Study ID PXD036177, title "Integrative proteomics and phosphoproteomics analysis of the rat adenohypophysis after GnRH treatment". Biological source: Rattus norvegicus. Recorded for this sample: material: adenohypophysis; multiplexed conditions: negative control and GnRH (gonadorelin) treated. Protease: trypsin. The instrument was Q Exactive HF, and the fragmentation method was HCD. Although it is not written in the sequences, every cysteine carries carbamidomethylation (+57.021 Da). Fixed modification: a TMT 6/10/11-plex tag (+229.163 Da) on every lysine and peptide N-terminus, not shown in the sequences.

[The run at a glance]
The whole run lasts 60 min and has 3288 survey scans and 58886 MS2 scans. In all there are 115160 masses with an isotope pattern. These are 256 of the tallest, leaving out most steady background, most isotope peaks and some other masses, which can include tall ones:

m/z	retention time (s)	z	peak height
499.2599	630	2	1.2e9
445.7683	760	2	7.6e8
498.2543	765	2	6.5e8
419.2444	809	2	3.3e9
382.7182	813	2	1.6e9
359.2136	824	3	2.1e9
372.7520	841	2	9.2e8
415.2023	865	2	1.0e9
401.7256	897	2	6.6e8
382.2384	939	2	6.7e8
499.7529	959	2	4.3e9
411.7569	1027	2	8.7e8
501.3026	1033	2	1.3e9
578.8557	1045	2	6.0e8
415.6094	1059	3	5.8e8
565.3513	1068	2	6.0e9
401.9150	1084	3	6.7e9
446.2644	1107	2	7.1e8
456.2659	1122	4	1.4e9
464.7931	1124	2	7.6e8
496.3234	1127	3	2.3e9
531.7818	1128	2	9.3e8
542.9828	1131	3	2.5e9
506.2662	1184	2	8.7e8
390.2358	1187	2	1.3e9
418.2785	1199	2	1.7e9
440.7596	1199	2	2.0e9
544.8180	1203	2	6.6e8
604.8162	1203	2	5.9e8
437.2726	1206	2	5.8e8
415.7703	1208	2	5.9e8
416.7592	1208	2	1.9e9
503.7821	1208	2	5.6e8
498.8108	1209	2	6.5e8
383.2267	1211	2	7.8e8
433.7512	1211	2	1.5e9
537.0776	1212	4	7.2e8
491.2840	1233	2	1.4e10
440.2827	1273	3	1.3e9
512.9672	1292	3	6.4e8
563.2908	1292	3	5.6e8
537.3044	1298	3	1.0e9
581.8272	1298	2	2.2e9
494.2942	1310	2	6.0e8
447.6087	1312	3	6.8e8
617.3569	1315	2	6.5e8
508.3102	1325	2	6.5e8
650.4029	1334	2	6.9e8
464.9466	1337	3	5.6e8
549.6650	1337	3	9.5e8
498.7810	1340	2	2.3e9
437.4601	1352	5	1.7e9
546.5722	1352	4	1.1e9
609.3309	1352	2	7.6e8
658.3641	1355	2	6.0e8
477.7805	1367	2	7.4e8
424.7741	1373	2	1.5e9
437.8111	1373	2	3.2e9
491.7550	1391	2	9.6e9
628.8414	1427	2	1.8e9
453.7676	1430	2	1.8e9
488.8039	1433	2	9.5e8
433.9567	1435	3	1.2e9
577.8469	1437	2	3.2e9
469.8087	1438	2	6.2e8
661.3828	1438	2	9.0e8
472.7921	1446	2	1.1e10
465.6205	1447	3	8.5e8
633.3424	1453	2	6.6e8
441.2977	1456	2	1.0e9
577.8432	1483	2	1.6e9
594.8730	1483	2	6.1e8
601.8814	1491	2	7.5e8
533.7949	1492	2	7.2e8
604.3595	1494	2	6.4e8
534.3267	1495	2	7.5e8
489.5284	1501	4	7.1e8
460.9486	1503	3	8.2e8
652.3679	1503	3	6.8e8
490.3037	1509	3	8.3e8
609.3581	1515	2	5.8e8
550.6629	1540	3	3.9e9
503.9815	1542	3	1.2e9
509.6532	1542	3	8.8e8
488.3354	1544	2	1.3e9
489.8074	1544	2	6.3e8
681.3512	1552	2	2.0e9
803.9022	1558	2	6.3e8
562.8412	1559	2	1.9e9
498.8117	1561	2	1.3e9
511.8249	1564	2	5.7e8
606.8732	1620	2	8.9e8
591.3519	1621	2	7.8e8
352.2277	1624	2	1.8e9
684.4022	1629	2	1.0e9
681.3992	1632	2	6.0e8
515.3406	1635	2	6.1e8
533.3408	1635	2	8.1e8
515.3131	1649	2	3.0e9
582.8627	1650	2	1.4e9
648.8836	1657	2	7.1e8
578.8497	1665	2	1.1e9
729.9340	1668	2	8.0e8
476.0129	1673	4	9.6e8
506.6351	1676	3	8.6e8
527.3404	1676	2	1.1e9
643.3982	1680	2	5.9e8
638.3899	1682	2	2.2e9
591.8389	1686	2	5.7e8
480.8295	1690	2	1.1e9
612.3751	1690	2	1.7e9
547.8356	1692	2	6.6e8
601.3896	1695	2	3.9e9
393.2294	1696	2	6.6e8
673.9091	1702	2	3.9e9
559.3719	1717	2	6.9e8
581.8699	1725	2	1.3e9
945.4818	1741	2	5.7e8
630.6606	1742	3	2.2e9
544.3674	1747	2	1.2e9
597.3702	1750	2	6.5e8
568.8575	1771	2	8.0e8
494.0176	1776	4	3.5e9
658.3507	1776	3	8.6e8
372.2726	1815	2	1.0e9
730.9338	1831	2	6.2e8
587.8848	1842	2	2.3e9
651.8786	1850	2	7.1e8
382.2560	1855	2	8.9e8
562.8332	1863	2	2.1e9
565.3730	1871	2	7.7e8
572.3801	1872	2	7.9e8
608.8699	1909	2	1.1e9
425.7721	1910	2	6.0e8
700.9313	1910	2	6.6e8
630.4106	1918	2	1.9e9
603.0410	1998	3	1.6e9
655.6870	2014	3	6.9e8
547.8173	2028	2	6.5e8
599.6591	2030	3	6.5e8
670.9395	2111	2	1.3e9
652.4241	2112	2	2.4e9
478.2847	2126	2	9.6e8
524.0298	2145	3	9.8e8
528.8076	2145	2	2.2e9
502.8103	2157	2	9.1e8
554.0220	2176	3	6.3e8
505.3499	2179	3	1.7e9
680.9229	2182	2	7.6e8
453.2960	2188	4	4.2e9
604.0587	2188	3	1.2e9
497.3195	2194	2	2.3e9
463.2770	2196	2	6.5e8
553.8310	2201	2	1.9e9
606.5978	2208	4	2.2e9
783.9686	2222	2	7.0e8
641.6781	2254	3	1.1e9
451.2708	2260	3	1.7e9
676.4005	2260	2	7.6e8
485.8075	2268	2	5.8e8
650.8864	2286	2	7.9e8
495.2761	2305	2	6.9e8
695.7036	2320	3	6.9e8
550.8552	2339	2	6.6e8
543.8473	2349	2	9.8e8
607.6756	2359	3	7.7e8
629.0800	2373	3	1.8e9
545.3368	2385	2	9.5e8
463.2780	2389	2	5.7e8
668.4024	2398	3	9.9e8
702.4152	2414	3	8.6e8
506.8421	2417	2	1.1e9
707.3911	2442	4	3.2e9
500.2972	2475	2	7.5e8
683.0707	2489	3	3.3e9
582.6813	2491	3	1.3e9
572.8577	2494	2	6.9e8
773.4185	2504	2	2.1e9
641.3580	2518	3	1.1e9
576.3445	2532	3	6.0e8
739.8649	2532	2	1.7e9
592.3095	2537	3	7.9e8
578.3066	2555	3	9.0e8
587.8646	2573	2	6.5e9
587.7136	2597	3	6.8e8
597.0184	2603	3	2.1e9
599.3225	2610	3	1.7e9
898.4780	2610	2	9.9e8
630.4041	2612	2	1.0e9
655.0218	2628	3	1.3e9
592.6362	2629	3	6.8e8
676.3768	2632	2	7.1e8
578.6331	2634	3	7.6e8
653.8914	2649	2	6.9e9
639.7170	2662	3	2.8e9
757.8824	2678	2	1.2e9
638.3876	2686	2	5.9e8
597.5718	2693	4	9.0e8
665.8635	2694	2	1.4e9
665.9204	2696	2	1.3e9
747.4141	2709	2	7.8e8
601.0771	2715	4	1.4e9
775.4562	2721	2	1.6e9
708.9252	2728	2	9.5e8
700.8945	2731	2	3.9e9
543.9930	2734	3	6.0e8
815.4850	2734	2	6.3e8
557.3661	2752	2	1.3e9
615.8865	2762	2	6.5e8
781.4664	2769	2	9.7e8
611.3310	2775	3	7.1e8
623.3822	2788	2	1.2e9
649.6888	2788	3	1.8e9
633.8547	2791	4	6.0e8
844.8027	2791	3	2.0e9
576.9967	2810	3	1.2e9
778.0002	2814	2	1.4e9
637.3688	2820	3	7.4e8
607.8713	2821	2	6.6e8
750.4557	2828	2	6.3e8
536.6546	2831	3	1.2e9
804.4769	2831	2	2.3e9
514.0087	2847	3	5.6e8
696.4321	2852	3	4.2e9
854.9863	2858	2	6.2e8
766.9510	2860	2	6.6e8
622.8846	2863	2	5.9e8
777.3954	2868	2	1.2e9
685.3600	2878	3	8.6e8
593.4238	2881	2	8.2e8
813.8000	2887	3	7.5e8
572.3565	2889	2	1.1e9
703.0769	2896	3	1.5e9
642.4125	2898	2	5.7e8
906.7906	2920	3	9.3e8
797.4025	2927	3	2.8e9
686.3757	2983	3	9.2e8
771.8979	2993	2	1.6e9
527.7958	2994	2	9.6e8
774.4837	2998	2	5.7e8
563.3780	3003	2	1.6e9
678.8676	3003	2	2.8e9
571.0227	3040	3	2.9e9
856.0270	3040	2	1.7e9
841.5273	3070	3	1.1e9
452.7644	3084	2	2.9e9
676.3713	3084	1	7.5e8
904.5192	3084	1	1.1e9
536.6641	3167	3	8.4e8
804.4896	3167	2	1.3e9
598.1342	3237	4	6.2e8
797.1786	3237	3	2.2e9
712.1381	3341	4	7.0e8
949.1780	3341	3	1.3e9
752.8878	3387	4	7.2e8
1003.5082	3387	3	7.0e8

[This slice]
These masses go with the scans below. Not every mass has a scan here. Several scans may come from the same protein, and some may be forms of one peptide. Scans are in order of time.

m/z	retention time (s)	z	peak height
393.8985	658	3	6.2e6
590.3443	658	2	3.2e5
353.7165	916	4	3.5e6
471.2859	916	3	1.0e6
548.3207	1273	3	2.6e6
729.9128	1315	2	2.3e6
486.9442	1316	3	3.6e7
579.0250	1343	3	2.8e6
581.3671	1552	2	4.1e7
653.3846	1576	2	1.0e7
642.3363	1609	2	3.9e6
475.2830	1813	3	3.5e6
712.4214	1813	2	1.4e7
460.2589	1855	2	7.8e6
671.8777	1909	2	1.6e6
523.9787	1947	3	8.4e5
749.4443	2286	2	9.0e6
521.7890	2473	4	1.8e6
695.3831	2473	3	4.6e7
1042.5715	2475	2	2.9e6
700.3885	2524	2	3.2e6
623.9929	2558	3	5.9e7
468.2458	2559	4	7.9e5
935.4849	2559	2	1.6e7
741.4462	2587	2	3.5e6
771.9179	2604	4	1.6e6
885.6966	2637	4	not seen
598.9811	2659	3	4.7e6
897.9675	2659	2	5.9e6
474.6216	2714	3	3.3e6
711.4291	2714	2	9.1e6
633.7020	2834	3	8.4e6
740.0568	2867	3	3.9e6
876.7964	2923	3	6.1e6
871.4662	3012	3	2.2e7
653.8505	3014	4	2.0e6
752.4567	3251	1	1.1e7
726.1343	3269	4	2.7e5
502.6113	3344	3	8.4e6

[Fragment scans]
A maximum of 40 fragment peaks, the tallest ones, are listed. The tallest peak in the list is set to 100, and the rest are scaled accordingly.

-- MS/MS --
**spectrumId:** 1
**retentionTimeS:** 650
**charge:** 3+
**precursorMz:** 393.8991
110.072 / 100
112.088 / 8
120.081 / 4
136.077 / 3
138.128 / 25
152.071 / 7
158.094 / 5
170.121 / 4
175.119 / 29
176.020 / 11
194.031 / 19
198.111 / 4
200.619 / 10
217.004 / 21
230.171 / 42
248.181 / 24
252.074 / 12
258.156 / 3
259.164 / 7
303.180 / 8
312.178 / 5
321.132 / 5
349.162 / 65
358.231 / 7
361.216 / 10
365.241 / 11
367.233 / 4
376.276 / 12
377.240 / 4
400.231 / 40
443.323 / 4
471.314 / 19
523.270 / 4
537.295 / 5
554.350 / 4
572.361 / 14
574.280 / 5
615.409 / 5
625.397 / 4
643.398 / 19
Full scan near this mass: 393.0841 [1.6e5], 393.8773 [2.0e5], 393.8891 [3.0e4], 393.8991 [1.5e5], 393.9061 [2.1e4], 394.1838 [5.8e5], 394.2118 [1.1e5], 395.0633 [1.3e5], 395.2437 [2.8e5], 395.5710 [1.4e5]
Assigned peaks: immonium H (110.07), cleaved tag (230.17), y4 (400.23), y1 (175.12), b2 (471.31), b4 (643.40), b3 (572.36), y4++ (200.62), immonium R-NH3 (112.09), y3 (303.18), y5 (537.30), y1-NH3 (158.09), a2 (443.32), b3-H2O (554.35)
Sequences that fit:
1. IQTAHPAGR: 99%
From: FRY like transcription coactivator (Fryl, D3ZQY4)

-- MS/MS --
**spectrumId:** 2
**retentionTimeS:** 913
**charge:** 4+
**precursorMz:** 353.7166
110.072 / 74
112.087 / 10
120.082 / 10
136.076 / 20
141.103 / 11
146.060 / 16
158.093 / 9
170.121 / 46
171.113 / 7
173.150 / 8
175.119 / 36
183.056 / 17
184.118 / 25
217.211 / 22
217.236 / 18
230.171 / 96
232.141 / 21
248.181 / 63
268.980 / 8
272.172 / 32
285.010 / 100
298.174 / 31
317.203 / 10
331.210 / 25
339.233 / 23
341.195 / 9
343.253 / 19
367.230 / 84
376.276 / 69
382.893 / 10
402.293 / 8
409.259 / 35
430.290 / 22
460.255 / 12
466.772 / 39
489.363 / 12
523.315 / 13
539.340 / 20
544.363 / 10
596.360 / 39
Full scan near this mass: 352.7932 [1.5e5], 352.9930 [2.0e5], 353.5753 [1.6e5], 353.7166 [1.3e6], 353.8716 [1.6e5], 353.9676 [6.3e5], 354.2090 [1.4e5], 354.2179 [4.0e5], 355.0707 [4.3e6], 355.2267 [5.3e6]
Assigned peaks: cleaved tag (230.17), b1 (367.23), immonium H (110.07), y6++ (466.77), y1 (175.12), y5++ (409.26), b3++ (298.17), y3 (331.21), b1++ (184.12), a1 (339.23), y2 (232.14), y7++ (523.32), y4 (460.26), immonium R-NH3 (112.09), y1-NH3 (158.09)
Sequences that fit:
1. HLDKEVGR: 99%
From: FRY like transcription coactivator (Fryl, D3ZQY4)

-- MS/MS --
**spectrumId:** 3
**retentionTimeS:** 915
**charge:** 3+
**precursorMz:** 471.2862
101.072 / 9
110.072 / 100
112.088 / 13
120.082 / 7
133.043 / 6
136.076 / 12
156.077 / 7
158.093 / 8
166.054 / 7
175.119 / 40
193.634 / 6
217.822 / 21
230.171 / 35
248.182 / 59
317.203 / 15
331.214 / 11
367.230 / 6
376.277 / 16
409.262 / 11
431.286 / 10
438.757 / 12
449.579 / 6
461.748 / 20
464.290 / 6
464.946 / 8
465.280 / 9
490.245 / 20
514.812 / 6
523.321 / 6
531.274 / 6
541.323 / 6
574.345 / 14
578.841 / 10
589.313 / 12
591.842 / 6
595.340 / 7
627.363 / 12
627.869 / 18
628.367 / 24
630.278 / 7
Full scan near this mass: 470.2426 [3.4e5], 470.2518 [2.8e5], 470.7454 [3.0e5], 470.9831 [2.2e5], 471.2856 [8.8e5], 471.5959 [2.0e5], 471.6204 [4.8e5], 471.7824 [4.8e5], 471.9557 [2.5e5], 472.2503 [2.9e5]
The same neutral mass as scan 2, at another charge and at about the same time. The peaks in common include that scan's b1, y1, y3, y5++ and y7++.
Assigned peaks: immonium H (110.07), y1 (175.12), cleaved tag (230.17), immonium R-NH3 (112.09), y3 (331.21), y5++ (409.26), parent-H2O+++ (465.28), y1-NH3 (158.09), b3 (595.34), b1 (367.23), y7++ (523.32), b5++ (541.32)
Sequences that fit:
1. HLDKEVGR: 85%
2. something else: 15%
From: FRY like transcription coactivator (Fryl, D3ZQY4)

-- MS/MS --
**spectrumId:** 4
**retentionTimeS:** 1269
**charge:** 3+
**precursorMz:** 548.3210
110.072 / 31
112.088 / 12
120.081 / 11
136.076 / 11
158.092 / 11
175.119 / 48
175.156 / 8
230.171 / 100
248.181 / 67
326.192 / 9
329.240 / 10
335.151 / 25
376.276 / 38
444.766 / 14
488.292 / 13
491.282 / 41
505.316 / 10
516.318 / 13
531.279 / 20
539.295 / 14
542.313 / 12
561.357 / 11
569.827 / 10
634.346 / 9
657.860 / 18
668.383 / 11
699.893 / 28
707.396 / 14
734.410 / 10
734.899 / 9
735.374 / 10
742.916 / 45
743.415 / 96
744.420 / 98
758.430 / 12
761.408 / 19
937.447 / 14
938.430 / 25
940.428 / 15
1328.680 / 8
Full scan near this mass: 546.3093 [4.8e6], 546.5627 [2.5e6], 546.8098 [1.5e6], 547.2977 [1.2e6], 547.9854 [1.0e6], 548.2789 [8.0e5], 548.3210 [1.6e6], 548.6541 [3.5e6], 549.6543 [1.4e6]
Assigned peaks: cleaved tag (230.17), y1 (376.28), y6++ (657.86), y5-NH3 (940.43), b4++ (488.29), parent-H2O+++ (542.31), y3 (668.38), immonium Y (136.08), b1 (329.24), y2 (505.32), b5++ (569.83), b6++ (634.35)
Sequences that fit:
1. VKCEYEK: 98%
From: Kinesin-like protein KIF21A (Kif21a, D3ZCG2)

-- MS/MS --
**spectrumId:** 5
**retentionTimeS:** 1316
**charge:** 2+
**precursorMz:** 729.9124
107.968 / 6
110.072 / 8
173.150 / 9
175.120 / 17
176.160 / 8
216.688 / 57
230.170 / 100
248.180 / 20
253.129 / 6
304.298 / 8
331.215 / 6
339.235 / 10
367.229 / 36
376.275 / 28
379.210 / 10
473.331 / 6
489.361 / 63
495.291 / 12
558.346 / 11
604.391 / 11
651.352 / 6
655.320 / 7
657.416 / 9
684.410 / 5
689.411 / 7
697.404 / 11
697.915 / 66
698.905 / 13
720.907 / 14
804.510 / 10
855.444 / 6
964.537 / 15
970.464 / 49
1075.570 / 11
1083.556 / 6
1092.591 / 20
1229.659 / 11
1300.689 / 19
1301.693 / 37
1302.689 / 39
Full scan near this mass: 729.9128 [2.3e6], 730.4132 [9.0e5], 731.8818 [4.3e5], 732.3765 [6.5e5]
Assigned peaks: cleaved tag (230.17), y2 (489.36), b6 (970.46), b1 (367.23), y1 (376.28), y7 (1092.59), y6 (964.54), parent-H2O++ (720.91), b2 (495.29), y3 (604.39), y7-NH3 (1075.57), a1 (339.24), y5 (804.51), immonium H (110.07), b3 (655.32), b7 (1083.56), b5 (855.44)
Sequences that fit:
1. HQCSIDLK: 99%
From: Protein DDI1 homolog 1 (Ddi1, A0JPP7)

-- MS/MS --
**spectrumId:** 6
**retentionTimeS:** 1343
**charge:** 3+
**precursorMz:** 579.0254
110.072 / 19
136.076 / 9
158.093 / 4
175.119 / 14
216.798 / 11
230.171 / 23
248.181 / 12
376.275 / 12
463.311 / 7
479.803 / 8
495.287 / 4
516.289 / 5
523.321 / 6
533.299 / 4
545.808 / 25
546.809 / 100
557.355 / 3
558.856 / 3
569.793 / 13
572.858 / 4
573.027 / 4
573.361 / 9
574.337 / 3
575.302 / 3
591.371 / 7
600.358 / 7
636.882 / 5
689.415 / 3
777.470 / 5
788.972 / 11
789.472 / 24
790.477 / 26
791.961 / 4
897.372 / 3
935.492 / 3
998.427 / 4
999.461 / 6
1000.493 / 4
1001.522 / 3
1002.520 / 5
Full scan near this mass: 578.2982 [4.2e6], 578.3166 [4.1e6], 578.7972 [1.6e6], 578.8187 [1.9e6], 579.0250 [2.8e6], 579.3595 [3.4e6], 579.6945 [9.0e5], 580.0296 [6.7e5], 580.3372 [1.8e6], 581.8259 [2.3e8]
Assigned peaks: cleaved tag (230.17), y1 (376.28), y3-H2O (573.36), b4++ (479.80), y3 (591.37), y2 (463.31), b5++ (523.32), y5 (777.47), b7++ (636.88), b6++ (572.86), parent-H2O+++ (573.03), y3-NH3 (574.34)
Sequences that fit:
1. EKIESVQSK: 99%
From: FRY like transcription coactivator (Fryl, D3ZQY4)

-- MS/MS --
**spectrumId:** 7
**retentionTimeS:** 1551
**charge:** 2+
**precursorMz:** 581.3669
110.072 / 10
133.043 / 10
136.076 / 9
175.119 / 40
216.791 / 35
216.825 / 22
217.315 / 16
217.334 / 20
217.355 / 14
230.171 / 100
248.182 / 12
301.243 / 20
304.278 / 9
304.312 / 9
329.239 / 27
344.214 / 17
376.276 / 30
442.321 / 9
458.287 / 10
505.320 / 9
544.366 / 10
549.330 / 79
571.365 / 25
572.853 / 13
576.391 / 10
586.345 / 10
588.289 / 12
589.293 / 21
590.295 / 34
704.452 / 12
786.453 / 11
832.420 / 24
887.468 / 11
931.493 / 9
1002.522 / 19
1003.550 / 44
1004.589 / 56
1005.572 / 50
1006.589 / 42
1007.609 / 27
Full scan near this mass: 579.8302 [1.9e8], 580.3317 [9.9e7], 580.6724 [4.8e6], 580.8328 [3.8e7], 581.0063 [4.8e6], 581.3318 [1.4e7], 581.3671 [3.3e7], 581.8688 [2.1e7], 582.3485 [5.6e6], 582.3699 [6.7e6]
Assigned peaks: cleaved tag (230.17), y1 (376.28), y5-NH3++ (344.21), parent-NH3++ (572.85), y5 (704.45), b6 (786.45), b2 (458.29), y3 (576.39), b4 (586.35)
Sequences that fit:
1. EVAGSIK: 50%
2. VDAASLK: 30%
3. something else: 20%
The evidence is split between these peptides.
From: Protein DDI1 homolog 1 (Ddi1, A0JPP7), if the peptide is right

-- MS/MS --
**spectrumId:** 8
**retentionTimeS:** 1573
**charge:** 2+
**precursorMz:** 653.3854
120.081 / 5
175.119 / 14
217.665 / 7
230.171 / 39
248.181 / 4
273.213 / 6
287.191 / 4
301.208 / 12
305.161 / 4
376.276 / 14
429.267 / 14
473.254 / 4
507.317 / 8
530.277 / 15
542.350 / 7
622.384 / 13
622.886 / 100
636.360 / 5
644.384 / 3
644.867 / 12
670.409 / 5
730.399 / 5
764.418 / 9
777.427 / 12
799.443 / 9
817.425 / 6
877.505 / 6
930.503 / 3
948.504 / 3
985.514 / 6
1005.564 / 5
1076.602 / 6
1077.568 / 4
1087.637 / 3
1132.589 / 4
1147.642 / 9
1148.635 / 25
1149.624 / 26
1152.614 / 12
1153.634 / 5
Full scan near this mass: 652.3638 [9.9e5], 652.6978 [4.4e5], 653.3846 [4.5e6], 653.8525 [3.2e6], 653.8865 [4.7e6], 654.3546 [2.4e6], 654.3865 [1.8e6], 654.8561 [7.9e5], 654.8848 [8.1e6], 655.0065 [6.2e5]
Assigned peaks: cleaved tag (230.17), y1 (376.28), b2 (429.27), parent-NH3++ (644.87), b1 (301.21), y4 (764.42), y2 (507.32), b3 (542.35), a1 (273.21), y5 (877.51), b4 (670.41), y6 (1005.56), y3 (636.36), parent-H2O++ (644.38)
Sequences that fit:
1. AQIQEMK: 85%
2. AQLQEMK: 10%
The sequence fits with Ile and with Leu.
From: Coiled-coil domain-containing protein 25 (Ccdc25, D4AAU6)
Probable co-eluting peptide: GQDLSSPAFR (2+), giving y1 (175.12), b3 (530.28), b5 (730.40), y7 (777.43), b6 (817.43), b8 (985.51), b9 (1132.59)

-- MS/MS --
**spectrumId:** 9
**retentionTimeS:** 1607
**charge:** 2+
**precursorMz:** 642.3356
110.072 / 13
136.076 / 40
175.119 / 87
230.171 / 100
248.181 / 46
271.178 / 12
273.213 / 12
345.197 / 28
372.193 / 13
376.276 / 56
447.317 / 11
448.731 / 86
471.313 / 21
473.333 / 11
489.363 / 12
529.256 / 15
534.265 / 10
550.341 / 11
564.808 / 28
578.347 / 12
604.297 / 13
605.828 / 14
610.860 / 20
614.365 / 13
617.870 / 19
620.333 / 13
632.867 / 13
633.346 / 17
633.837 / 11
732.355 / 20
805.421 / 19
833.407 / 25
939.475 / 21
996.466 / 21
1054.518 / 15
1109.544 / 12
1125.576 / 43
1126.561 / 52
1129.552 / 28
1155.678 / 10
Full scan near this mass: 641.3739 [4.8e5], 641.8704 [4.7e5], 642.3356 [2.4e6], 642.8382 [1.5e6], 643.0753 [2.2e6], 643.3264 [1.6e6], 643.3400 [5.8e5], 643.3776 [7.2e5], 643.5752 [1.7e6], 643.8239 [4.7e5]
Assigned peaks: cleaved tag (230.17), y1 (175.12), immonium Y (136.08), b1 (345.20), b5 (833.41), y7 (939.48), b6 (996.47), b4 (732.36), b3 (604.30), y2-NH3 (271.18), b7 (1109.54)
Sequences that fit:
1. DCVQTYIR: 99%
From: Dedicator of cytokinesis 8 (Dock8, A0A8I6A829)

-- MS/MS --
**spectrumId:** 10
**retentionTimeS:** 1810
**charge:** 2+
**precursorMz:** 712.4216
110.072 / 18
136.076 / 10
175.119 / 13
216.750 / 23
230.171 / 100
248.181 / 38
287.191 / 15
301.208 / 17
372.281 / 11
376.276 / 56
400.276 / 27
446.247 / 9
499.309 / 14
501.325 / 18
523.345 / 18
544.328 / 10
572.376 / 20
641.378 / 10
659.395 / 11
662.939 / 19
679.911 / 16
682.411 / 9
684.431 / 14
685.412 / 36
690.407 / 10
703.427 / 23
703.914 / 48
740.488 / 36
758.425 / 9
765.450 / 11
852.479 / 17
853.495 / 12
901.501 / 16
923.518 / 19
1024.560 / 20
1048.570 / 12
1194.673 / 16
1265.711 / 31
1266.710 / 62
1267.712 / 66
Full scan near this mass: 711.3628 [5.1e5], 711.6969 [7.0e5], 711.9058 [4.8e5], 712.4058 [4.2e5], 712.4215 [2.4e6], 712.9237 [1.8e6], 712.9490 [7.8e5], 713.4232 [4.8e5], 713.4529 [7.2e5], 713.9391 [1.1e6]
Assigned peaks: cleaved tag (230.17), y1 (376.28), parent-NH3++ (703.91), b2 (400.28), y7 (1024.56), y6 (923.52), y2 (523.35), b3 (501.33), y5 (852.48), b7 (901.50), b1 (287.19), b8 (1048.57), b5 (659.40), a2 (372.28), y4 (765.45), b5-H2O (641.38)
Sequences that fit:
1. GLTASNQFK: 99%
From: FERM, ARHGEF and pleckstrin domain-containing protein 1 (Farp1, F1LYQ8)

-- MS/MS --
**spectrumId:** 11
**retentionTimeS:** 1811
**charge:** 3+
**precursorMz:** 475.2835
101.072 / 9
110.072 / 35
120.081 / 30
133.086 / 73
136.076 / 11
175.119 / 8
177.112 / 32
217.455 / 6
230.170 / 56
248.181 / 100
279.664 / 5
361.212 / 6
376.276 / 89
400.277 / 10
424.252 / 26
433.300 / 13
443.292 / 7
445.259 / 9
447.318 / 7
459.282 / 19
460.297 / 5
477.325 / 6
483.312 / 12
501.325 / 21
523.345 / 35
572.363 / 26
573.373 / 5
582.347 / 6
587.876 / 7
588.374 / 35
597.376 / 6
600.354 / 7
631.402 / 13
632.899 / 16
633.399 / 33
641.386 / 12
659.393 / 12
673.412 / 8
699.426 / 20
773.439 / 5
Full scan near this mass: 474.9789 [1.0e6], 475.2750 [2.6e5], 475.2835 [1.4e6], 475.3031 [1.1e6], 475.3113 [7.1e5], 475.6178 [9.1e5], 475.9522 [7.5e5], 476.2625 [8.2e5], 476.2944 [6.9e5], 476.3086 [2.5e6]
Same neutral mass as scan 10, at another charge and at about the same time. Recurring here: scan 10's b2, b3, b5, y1 and y2.
Assigned peaks: y1 (376.28), cleaved tag (230.17), y2 (523.35), y3-H2O (633.40), immonium F (120.08), b4 (572.36), b3 (501.33), a5 (631.40), b5-H2O (641.39), b5 (659.39), b3-H2O (483.31), b2 (400.28), immonium Q (101.07), b6 (773.44)
Sequences that fit:
1. GLTASNQFK: 99%
From: FERM, ARHGEF and pleckstrin domain-containing protein 1 (Farp1, F1LYQ8)

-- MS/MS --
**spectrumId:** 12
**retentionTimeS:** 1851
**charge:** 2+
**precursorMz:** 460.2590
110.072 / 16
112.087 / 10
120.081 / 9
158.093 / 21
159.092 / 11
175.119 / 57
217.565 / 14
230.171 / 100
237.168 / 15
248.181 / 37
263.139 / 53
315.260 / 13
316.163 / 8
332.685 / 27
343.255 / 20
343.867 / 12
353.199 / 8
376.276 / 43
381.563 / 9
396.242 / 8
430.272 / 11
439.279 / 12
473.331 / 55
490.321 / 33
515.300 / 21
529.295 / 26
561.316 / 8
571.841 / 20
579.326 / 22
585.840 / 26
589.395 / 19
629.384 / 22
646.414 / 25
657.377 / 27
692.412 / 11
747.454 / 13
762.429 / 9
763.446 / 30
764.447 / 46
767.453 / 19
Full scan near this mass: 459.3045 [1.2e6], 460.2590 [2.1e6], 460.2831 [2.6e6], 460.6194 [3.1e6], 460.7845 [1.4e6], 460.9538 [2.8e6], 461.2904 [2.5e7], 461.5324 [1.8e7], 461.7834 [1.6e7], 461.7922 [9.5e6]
Assigned peaks: none
Sequences that fit: not identified

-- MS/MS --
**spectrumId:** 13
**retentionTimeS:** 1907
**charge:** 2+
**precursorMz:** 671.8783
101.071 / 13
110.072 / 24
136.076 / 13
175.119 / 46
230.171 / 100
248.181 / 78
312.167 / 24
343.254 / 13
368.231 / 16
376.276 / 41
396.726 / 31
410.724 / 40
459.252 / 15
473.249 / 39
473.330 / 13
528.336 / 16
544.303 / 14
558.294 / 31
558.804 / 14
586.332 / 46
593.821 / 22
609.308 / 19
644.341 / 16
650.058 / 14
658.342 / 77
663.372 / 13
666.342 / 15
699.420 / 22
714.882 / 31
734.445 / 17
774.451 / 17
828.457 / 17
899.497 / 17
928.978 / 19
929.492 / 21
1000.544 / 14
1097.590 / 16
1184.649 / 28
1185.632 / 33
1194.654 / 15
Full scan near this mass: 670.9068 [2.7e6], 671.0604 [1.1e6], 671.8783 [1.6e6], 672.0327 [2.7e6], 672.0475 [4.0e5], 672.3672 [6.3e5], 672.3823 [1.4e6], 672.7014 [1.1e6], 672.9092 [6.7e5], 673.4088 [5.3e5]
Assigned peaks: cleaved tag (230.17), y1 (376.28), b3 (609.31), y4 (734.45), parent-NH3++ (663.37), immonium Y (136.08)
Sequences that fit:
1. YTDNIMK: 90%
From: Solute carrier family 35 member A1 (Slc35a1, A0A0G2JZH4)

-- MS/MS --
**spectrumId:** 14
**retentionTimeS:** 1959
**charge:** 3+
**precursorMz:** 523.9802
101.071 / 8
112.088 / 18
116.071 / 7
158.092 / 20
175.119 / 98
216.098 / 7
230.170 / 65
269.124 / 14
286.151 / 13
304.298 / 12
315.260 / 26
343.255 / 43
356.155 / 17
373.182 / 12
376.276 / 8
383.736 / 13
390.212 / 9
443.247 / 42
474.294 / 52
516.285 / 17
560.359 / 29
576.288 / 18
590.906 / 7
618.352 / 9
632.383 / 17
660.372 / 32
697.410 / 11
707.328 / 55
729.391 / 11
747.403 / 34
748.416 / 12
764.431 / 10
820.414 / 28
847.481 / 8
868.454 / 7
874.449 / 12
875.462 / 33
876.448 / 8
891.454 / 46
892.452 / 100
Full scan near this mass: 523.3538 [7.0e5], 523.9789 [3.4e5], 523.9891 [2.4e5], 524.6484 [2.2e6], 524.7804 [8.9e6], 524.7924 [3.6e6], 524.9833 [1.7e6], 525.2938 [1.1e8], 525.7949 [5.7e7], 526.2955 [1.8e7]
Assigned peaks: none
Sequences that fit: no peptide assigned

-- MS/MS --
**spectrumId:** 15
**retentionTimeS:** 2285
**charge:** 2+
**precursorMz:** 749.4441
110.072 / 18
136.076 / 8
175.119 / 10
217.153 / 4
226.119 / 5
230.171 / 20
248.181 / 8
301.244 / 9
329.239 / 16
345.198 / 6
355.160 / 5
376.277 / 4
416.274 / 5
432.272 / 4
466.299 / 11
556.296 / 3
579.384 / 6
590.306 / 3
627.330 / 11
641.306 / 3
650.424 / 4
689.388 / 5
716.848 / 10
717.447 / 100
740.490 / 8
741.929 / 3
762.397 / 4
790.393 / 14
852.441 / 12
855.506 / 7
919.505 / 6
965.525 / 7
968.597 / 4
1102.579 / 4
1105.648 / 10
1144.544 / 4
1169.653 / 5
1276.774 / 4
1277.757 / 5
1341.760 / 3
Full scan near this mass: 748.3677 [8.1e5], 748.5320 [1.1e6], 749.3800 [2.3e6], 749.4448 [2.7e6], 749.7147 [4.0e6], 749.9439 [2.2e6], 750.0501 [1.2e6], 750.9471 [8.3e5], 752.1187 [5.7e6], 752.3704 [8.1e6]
Assigned peaks: parent-CH4SO++ (717.45), cleaved tag (230.17), immonium H (110.07), b1 (329.24), b2 (466.30), y1 (175.12), b8-H2O (1105.65), a1 (301.24), y8-CH4SO (855.51), b3 (579.38), y8 (919.51), y10 (1169.65), y9-CH4SO (968.60), b6++ (432.27)
Sequences that fit:
1. VHIGQVIM[Oxidation]SIR: 80%
2. VHLGQVIM[Oxidation]SIR: 20%
The sequence fits with Ile and with Leu.
From: Large ribosomal subunit protein uL16 (Rpl10, Q6PDV7)

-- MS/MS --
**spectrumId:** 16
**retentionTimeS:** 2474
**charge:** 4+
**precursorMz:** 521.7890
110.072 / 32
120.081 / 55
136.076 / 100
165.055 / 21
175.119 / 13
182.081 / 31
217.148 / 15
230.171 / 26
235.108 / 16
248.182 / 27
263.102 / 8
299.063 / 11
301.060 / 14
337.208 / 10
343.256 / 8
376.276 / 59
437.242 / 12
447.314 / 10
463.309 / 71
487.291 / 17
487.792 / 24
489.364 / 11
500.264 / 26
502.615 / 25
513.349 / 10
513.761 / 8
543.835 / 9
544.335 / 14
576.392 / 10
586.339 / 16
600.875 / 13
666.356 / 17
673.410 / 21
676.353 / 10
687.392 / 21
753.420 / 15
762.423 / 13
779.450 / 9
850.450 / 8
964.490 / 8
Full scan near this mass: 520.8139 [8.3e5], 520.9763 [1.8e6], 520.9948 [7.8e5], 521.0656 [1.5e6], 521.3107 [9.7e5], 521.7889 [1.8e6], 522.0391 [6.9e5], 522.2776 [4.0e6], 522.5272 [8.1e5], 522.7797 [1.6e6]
Assigned peaks: immonium Y (136.08), y2 (463.31), y1 (376.28), cleaved tag (230.17), b4 (687.39), b3 (586.34), y3 (576.39), b6 (964.49), b5 (850.45), b1 (343.26)
Sequences that fit:
1. LQDTYNLDTNTISK: 99%
From: Prolyl 4-hydroxylase subunit alpha-1 (P4ha1, P54001)

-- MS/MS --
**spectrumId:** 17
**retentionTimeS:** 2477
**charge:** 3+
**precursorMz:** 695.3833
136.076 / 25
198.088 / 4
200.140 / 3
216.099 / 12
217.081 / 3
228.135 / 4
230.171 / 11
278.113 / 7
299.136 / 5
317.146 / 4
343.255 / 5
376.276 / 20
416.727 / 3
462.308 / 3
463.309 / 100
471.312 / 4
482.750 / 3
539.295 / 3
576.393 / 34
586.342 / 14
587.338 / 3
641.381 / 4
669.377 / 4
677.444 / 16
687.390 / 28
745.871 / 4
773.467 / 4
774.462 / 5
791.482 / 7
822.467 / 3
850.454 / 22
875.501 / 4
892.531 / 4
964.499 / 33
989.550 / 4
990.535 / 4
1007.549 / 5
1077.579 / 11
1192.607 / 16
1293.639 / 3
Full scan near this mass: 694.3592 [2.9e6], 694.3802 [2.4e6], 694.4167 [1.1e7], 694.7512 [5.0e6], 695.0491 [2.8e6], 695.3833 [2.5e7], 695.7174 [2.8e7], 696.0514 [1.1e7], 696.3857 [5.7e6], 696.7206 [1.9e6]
Same neutral mass as scan 16, in a different charge state and at about the same time. Shared peaks include that scan's b1, b3, b4, b5, b6, y1, y2 and y3.
Assigned peaks: y2 (463.31), y3 (576.39), b6 (964.50), b4 (687.39), immonium Y (136.08), b5 (850.45), y1 (376.28), y4 (677.44), b8 (1192.61), b3 (586.34), internal TN (216.10), cleaved tag (230.17), b7 (1077.58), y5 (791.48), internal YN (278.11), internal TNT-H2O (299.14), y5-NH3 (774.46), b1 (343.26), y7 (1007.55), b4-H2O (669.38), y6 (892.53), internal TNT (317.15), b2 (471.31), internal NL (228.14), y7-NH3 (990.54), y7-H2O (989.55), internal TN-H2O (198.09), y6-NH3 (875.50), y5-H2O (773.47), internal DT (217.08), internal NL-CO (200.14)
Sequences that fit:
1. LQDTYNLDTNTISK: 99%
From: Prolyl 4-hydroxylase subunit alpha-1 (P4ha1, P54001)

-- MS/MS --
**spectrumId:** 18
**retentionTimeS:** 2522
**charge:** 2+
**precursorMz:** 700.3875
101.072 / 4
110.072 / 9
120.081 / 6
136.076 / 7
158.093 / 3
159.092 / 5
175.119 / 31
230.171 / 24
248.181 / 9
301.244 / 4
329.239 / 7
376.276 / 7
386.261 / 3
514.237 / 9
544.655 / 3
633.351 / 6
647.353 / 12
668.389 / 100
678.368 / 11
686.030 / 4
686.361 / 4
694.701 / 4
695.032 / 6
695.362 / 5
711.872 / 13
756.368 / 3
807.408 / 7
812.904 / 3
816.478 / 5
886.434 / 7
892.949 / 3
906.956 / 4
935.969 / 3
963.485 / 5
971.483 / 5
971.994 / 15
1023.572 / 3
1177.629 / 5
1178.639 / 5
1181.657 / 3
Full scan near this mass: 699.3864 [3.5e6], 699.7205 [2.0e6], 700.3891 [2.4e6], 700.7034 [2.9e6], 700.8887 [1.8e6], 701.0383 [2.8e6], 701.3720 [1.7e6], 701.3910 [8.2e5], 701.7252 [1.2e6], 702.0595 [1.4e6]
Assigned peaks: parent-CH4SO++ (668.39), y1 (175.12), cleaved tag (230.17), immonium Y (136.08), y1-NH3 (158.09), y8 (1023.57)
Sequences that fit:
1. M[Oxidation]LITVYCVR: 35%
2. M[Oxidation]LLTVYCVR: 35%
3. something else: 30%
The sequence fits with Ile and with Leu.
From: Protein DDI1 homolog 1 (Ddi1, A0JPP7), if the peptide is right

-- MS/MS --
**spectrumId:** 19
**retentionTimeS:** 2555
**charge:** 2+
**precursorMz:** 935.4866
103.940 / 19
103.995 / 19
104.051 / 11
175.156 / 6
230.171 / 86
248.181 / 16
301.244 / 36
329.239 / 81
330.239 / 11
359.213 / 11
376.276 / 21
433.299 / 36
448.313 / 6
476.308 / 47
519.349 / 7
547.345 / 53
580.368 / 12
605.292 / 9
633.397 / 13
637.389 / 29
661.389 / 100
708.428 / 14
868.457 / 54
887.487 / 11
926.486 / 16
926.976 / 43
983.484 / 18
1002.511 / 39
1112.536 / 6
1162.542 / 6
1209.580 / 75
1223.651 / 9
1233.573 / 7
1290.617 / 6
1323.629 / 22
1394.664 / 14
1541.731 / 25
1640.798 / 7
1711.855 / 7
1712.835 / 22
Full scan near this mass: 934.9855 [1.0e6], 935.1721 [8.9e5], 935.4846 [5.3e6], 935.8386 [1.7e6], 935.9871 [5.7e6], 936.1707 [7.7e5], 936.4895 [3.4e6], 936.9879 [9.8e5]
Assigned peaks: b4 (661.39), cleaved tag (230.17), b1 (329.24), y9 (1209.58), y6 (868.46), b3 (547.35), b2 (476.31), parent-NH3++ (926.98), b7 (1002.51), y2 (433.30), a1 (301.24), y4 (637.39), y12 (1541.73), y10 (1323.63), y1 (376.28), y7 (983.48), parent-H2O++ (926.49), y5 (708.43), y11 (1394.66), a4 (633.40), y3 (580.37), b6 (887.49), y9++ (605.29), a3 (519.35), b9 (1233.57), a2 (448.31), y8 (1112.54), b8 (1162.54)
Sequences that fit:
1. VFANPEDCAGFGK: 99%
From: Microsomal glutathione S-transferase 1 (Mgst1, P08011)

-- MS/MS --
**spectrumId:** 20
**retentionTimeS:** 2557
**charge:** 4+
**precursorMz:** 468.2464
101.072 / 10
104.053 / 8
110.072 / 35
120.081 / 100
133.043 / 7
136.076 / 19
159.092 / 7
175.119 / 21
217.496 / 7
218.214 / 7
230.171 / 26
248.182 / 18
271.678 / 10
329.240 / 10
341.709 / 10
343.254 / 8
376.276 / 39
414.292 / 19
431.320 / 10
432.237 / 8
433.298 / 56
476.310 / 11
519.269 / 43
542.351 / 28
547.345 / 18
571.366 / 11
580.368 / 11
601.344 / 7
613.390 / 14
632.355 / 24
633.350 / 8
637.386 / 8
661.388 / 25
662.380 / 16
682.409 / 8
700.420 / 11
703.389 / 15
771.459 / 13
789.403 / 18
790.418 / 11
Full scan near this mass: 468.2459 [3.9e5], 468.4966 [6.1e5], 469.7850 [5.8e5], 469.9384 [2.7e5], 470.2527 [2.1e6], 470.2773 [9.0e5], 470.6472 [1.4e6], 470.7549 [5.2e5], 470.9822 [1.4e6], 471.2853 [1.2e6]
The same neutral mass as scan 19, at another charge and at about the same time. Recurring here: scan 19's b1, b2, b3, b4, y1, y2, y3 and y4.
Assigned peaks: immonium F (120.08), y2 (433.30), y1 (376.28), cleaved tag (230.17), b4 (661.39), b3 (547.35), b2 (476.31), y3 (580.37), b1 (329.24), y4 (637.39), immonium C(cam) (133.04)
Sequences that fit:
1. VFANPEDCAGFGK: 99%
From: Microsomal glutathione S-transferase 1 (Mgst1, P08011)

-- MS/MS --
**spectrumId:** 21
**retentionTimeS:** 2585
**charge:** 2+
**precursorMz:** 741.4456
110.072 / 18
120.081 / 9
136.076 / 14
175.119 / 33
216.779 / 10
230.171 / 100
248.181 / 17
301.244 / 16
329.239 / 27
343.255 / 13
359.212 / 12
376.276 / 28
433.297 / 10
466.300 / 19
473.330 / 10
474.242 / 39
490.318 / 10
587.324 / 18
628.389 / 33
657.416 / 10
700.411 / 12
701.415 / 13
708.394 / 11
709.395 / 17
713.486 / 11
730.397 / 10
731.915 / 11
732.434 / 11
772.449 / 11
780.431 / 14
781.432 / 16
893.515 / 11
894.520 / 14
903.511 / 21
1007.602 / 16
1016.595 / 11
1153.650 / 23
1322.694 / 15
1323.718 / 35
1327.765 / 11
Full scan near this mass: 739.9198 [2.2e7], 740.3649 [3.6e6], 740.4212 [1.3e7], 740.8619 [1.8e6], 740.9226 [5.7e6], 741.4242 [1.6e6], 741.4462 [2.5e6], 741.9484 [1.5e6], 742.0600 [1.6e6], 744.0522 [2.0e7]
Assigned peaks: cleaved tag (230.17), y1 (175.12), b1 (329.24), y10 (1153.65), y8 (903.51), b2 (466.30), immonium H (110.07), a1 (301.24), y9 (1016.60), parent-H2O++ (732.43)
Sequences that fit:
1. VHIGQVIMSIR: 70%
2. VHLGQVIMSIR: 15%
The sequence fits with Ile and with Leu.
From: Large ribosomal subunit protein uL16 (Rpl10, Q6PDV7)

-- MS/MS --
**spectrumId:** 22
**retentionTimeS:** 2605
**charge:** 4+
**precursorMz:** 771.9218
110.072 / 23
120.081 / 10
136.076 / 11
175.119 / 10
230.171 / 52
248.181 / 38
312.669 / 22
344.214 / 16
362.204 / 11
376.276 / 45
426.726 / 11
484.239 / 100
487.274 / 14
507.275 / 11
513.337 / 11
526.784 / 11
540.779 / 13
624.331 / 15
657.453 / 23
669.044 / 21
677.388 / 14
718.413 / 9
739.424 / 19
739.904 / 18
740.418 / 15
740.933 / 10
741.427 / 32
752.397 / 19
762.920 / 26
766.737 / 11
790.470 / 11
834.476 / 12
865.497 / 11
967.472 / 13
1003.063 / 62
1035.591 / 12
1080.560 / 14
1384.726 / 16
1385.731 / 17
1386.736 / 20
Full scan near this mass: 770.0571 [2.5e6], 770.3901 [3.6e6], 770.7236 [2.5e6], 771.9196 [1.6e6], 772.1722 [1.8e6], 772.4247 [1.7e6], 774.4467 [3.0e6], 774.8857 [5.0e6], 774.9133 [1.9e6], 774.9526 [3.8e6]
Assigned peaks: none
Sequences that fit: no confident match

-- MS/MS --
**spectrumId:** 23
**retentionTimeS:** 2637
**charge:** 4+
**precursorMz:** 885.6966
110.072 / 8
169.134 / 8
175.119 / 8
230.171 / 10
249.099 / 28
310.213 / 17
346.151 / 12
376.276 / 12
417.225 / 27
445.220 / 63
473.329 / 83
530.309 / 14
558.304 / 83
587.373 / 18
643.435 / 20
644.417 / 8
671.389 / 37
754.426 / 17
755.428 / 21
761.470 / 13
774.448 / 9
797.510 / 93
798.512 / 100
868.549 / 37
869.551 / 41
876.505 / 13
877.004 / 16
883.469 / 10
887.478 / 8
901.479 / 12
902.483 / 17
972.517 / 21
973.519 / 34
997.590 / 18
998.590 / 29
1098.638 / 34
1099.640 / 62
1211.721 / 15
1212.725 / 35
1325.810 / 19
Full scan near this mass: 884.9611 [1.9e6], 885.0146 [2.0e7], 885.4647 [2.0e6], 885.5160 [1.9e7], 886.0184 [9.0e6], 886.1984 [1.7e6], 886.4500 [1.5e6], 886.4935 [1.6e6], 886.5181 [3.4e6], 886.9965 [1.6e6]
Assigned peaks: y4 (643.44), y1 (376.28), cleaved tag (230.17), immonium H (110.07)
Sequences that fit:
1. APWGCVGHGALYHSQSPEAFFAHCPGIK: 60%
2. something else: 40%
From: 2-oxoisovalerate dehydrogenase subunit beta, mitochondrial (Bckdhb, P35738), if the peptide is right

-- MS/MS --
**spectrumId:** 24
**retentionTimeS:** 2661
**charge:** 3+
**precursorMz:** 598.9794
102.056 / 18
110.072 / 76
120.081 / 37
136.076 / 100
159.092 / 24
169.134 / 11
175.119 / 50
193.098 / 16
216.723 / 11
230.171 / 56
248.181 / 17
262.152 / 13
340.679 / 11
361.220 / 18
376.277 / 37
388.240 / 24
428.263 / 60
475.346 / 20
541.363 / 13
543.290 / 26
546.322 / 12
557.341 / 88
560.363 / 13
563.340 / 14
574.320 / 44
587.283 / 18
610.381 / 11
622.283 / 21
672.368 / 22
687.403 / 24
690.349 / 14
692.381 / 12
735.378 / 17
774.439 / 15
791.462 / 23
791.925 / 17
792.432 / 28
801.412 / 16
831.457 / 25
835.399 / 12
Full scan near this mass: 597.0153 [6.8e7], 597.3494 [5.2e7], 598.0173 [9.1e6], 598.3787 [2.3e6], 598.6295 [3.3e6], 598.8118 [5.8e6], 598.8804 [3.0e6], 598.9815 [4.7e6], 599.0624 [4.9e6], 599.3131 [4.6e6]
Assigned peaks: immonium Y (136.08), y5 (557.34), cleaved tag (230.17), y1 (175.12), b3 (574.32), b6 (831.46), immonium W (159.09), b2 (388.24), b4 (687.40), y6 (672.37), y3 (361.22), immonium E (102.06), y7 (801.41), b5 (774.44), y2 (262.15), a3 (546.32)
Sequences that fit:
1. SAWLSGYEDPVVSR: 99%
From: Prolyl 4-hydroxylase subunit alpha-1 (P4ha1, P54001)

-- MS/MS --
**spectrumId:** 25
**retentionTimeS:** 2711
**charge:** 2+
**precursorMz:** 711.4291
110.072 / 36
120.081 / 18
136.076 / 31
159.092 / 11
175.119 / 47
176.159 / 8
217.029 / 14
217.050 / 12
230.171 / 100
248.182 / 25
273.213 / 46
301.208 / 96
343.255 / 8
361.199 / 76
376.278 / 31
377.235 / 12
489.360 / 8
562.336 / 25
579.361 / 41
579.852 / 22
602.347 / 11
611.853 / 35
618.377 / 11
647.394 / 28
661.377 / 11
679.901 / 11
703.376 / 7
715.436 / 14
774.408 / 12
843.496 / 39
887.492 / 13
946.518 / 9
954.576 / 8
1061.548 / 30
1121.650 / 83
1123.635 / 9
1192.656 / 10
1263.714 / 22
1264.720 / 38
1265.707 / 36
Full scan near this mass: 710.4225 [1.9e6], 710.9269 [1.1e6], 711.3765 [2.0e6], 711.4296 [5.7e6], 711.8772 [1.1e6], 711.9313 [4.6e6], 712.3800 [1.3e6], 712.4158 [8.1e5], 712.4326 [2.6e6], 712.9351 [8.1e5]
Assigned peaks: cleaved tag (230.17), b1 (301.21), y10 (1121.65), y1 (175.12), a1 (273.21), y5 (579.36), b6 (843.50), y5-NH3 (562.34), immonium F (120.08), b5 (715.44), b4 (602.35)
Sequences that fit:
1. APGFLQPPPLR: 99%
From: Polyadenylate-binding protein-interacting protein 1 (Paip1, A0A0G2JVP5)

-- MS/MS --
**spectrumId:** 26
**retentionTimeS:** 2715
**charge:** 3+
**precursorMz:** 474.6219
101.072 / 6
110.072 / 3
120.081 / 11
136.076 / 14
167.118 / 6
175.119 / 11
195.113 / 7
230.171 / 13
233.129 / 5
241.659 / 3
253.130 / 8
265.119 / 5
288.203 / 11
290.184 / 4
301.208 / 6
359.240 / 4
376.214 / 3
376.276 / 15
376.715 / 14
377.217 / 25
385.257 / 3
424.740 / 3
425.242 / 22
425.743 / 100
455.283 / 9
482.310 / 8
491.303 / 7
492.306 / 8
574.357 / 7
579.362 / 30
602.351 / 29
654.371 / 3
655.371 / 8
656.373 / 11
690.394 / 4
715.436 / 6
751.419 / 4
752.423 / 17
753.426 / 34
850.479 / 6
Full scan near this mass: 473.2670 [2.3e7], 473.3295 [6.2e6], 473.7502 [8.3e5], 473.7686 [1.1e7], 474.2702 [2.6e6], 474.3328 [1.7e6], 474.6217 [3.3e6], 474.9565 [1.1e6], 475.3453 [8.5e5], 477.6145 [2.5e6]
Same neutral mass as scan 25, in a different charge state and at about the same time. Shared peaks include that scan's b1, b4, b5, y1 and y5.
Assigned peaks: y5 (579.36), b4 (602.35), cleaved tag (230.17), immonium F (120.08), y1 (175.12), y2 (288.20), b3 (455.28), y4 (482.31), a4 (574.36), b5 (715.44), b1 (301.21), immonium Q (101.07), y5++ (290.18), y6-NH3 (690.39), y3 (385.26), y4++ (241.66)
Sequences that fit:
1. APGFLQPPPLR: 99%
From: Polyadenylate-binding protein-interacting protein 1 (Paip1, A0A0G2JVP5)

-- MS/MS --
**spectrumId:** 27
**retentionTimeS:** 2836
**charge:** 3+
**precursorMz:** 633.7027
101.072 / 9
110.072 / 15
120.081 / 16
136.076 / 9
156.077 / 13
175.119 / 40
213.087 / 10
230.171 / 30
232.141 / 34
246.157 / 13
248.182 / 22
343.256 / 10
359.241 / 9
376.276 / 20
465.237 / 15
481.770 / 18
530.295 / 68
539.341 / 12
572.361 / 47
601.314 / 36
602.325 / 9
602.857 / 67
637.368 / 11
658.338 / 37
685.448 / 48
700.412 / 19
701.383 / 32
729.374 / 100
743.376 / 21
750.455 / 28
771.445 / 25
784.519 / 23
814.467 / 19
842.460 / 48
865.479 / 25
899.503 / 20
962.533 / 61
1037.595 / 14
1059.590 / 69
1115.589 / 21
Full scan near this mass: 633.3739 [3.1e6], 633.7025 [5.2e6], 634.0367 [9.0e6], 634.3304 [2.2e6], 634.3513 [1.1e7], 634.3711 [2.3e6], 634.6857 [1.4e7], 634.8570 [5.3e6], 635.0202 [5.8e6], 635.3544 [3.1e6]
Assigned peaks: b4 (685.45), b3 (572.36), y1 (175.12), cleaved tag (230.17), y7 (771.45), b5 (784.52), y10 (1115.59), y8 (899.50), y6 (700.41), y2 (246.16), b1 (343.26), immonium Q (101.07), y3 (359.24)
Sequences that fit:
1. ITQLVSEQANQVLAR: 99%
From: Kinesin-like protein KIF21A (Kif21a, D3ZCG2)

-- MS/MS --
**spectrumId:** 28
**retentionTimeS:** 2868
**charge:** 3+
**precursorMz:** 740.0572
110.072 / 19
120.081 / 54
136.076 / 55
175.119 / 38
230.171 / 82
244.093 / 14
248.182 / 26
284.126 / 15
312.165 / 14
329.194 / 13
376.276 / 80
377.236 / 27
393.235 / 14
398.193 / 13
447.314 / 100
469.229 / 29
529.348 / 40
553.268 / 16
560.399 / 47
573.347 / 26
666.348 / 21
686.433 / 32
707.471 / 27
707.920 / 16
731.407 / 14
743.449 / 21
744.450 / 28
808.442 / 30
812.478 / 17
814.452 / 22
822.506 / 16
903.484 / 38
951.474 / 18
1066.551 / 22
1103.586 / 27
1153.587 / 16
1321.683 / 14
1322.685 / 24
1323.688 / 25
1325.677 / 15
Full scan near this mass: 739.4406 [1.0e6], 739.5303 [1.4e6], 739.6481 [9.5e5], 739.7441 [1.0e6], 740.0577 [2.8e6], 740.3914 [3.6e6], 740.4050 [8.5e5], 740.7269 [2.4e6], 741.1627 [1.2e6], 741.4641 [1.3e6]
Assigned peaks: y2 (447.31), cleaved tag (230.17), y1 (376.28), immonium Y (136.08), immonium F (120.08), y3 (560.40), b6 (903.48), b4 (686.43), y4 (707.47), b3 (573.35), b7 (1066.55), b5 (743.45), y5 (822.51), b8 (1153.59), internal DQ (244.09)
Sequences that fit:
1. TELLGCYSDQDFLAK: 99%
From: Mitoguardin 2 (Miga2, A6JTY1)

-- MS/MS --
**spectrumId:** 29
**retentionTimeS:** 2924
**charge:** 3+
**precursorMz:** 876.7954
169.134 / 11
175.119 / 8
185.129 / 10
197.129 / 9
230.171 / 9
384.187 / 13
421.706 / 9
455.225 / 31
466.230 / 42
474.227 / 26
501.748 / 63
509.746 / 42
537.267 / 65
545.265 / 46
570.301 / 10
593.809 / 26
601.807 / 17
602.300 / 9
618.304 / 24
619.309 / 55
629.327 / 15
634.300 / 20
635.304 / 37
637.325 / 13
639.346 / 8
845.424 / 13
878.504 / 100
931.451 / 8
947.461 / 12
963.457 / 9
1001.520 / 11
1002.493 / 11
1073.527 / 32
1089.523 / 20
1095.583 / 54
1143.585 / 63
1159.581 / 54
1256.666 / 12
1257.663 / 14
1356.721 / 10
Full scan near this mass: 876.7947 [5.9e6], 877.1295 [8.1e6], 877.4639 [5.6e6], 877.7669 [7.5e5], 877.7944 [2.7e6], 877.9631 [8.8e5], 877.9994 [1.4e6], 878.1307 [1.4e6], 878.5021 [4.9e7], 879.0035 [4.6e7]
Assigned peaks: b4 (619.31), y10 (1159.58), y10-CH4SO (1095.58), b10 (1073.53), internal PSGAAA (455.23), y5 (634.30), b12 (1257.66), internal PSGAA (384.19), b9 (1002.49), y5-CH4SO (570.30), b13 (1356.72), cleaved tag (230.17), y8 (963.46), b8 (931.45), y1 (175.12)
Sequences that fit:
1. NSGMPSGAAAIAVLPVTLDTPM[Oxidation]NR: 90%
From: Dihydropteridine reductase (Qdpr, P11348)

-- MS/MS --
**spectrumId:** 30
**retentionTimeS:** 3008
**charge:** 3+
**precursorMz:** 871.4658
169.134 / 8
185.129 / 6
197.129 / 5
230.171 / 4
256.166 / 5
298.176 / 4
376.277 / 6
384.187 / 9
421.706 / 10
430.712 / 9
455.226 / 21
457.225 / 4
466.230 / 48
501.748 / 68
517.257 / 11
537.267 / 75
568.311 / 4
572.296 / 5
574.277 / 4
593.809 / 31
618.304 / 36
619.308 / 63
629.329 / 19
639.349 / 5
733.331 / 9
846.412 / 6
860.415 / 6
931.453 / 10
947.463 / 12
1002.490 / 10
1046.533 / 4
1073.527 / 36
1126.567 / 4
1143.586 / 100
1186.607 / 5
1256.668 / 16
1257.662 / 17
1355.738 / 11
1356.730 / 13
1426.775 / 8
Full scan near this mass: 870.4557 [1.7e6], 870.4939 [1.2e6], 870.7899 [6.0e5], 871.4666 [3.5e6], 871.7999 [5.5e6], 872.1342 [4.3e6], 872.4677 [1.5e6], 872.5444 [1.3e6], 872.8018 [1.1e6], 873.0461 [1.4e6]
Relative to scan 29, this peptide measures about 15.99 Da lighter. Shared peaks include that scan's b4, b8, b9 and b10. Moved by the same mass: scan 29's y5 to 618.30, y8 to 947.46, y10 to 1143.59.
Assigned peaks: y10 (1143.59), b4 (619.31), b10 (1073.53), y5 (618.30), internal PSGAAA (455.23), y11 13C (1257.66), y11 (1256.67), y12 13C (1356.73), y8 (947.46), y4 (517.26), y12 (1355.74), b9 (1002.49), b8 (931.45), internal PSGAA (384.19), y6 (733.33), y13 (1426.78), internal PV-CO (169.13), y7 (846.41), b7 (860.42), internal AI (185.13), internal PV (197.13), y10++ (572.30), internal AAI (256.17), b11 (1186.61), cleaved tag (230.17), y9 (1046.53), internal PVT (298.18), y10-NH3 (1126.57)
Sequences that fit:
1. NSGMPSGAAAIAVLPVTLDTPMNR: 99%
From: Dihydropteridine reductase (Qdpr, P11348)

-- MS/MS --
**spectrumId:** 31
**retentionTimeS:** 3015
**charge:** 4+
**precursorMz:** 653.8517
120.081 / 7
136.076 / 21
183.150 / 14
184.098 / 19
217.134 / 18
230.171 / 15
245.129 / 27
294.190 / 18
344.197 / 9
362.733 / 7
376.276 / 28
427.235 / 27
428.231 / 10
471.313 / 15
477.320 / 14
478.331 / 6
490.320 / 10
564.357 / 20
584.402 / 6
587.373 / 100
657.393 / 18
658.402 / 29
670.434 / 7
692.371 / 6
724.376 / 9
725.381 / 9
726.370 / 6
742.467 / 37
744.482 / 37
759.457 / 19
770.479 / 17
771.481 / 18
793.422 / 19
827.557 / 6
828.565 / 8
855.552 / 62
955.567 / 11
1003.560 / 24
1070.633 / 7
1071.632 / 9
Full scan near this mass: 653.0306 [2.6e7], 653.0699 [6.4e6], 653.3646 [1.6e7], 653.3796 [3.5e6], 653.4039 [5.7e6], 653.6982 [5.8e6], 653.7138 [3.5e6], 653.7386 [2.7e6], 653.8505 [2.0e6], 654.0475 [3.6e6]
Assigned peaks: cleaved tag (230.17)
Sequences that fit:
1. NSGMPSGAAAIAVLPVTLDTPMNR: 60%
2. something else: 40%
From: Dihydropteridine reductase (Qdpr, P11348), if the peptide is right
Probable co-eluting peptide: GALWILGEYCSTK (3+), giving y1 (376.28), b3 (471.31), y2 (477.32), y3 (564.36), b4 (657.39), b5 (770.48)

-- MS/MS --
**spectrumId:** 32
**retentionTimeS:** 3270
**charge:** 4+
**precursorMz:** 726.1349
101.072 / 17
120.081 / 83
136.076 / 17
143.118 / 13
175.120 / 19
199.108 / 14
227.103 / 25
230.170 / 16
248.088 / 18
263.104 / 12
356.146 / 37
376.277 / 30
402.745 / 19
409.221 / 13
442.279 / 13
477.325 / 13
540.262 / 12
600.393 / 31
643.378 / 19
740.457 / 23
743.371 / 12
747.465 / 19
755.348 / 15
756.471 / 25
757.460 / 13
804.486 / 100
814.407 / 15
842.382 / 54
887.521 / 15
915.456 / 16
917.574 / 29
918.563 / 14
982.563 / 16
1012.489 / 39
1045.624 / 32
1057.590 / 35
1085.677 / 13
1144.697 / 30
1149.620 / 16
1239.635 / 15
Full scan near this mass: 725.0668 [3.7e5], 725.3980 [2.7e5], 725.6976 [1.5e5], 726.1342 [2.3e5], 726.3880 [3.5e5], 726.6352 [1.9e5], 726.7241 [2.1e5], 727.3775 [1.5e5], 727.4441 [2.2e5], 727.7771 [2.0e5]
Assigned peaks: b6 (804.49), immonium F (120.08), y7 (842.38), y9 (1012.49), internal PEE (356.15), b8 (1045.62), b4 (600.39), b9 (1144.70), b7 (917.57), internal PE (227.10), b5 (747.47), y1 (175.12), immonium Y (136.08), immonium Q (101.07), cleaved tag (230.17), y6 (755.35), y12 (1239.64), internal PE-CO (199.11), y3 (409.22), y4 (540.26)
Sequences that fit:
1. SLGLFGIQVPEEYGGLGLSNTMYAR: 99%
From: Complex I assembly factor ACAD9, mitochondrial (Acad9, B1WC61)

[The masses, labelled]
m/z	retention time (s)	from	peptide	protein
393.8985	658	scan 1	IQTAHPAGR	Fryl
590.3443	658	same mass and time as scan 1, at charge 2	IQTAHPAGR	Fryl
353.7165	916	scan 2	HLDKEVGR	Fryl
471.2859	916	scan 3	HLDKEVGR	Fryl
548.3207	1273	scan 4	VKCEYEK	Kif21a
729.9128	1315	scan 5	HQCSIDLK	Ddi1
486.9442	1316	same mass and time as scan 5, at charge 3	HQCSIDLK	Ddi1
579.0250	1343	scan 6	EKIESVQSK	Fryl
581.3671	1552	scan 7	EVAGSIK (uncertain)	Ddi1, if the peptide is right
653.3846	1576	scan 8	AQIQEMK	Ccdc25
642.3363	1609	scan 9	DCVQTYIR	Dock8
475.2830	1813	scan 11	GLTASNQFK	Farp1
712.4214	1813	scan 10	GLTASNQFK	Farp1
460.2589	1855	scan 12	unknown	-
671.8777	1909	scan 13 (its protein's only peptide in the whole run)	YTDNIMK	Slc35a1 (rests on one peptide)
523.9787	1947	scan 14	unknown	-
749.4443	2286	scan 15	VHIGQVIM[Oxidation]SIR (I or L uncertain)	Rpl10
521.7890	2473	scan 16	LQDTYNLDTNTISK	P4ha1
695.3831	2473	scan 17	LQDTYNLDTNTISK	P4ha1
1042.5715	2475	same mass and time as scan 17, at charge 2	LQDTYNLDTNTISK	P4ha1
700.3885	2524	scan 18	M[Oxidation]LITVYCVR (only a guess)	Ddi1, if the peptide is right
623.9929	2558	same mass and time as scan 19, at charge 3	VFANPEDCAGFGK	Mgst1
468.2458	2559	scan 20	VFANPEDCAGFGK	Mgst1
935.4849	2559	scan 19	VFANPEDCAGFGK	Mgst1
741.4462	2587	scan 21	VHIGQVIMSIR (I or L uncertain)	Rpl10
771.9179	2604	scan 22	unknown	-
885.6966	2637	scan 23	APWGCVGHGALYHSQSPEAFFAHCPGIK (uncertain)	Bckdhb, if the peptide is right
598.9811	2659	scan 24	SAWLSGYEDPVVSR	P4ha1
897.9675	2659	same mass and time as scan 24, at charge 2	SAWLSGYEDPVVSR	P4ha1
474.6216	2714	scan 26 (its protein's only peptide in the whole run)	APGFLQPPPLR	Paip1 (rests on one peptide)
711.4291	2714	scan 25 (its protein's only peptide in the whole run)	APGFLQPPPLR	Paip1 (rests on one peptide)
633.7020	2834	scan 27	ITQLVSEQANQVLAR	Kif21a
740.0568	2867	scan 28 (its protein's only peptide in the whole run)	TELLGCYSDQDFLAK	Miga2 (rests on one peptide)
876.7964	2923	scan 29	NSGMPSGAAAIAVLPVTLDTPM[Oxidation]NR	Qdpr
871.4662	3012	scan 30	NSGMPSGAAAIAVLPVTLDTPMNR	Qdpr
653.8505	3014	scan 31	NSGMPSGAAAIAVLPVTLDTPMNR (uncertain)	Qdpr, if the peptide is right
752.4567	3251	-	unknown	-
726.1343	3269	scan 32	SLGLFGIQVPEEYGGLGLSNTMYAR	Acad9
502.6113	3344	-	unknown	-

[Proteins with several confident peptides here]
- Scans 1, 2, 3 and 6: 3 peptides of FRY like transcription coactivator (Fryl, D3ZQY4). These scans cover residues 634-641, 1407-1415 and 2154-2162 of its 3118 residues.
- Scans 4 and 27: 2 peptides of Kinesin-like protein KIF21A (Kif21a, D3ZCG2). These scans cover residues 453-467 and 719-725 of its 1672 residues.
- Scans 16, 17 and 24: 2 peptides of Prolyl 4-hydroxylase subunit alpha-1 (P4ha1, P54001). These scans cover residues 137-150 and 383-396 of its 534 residues.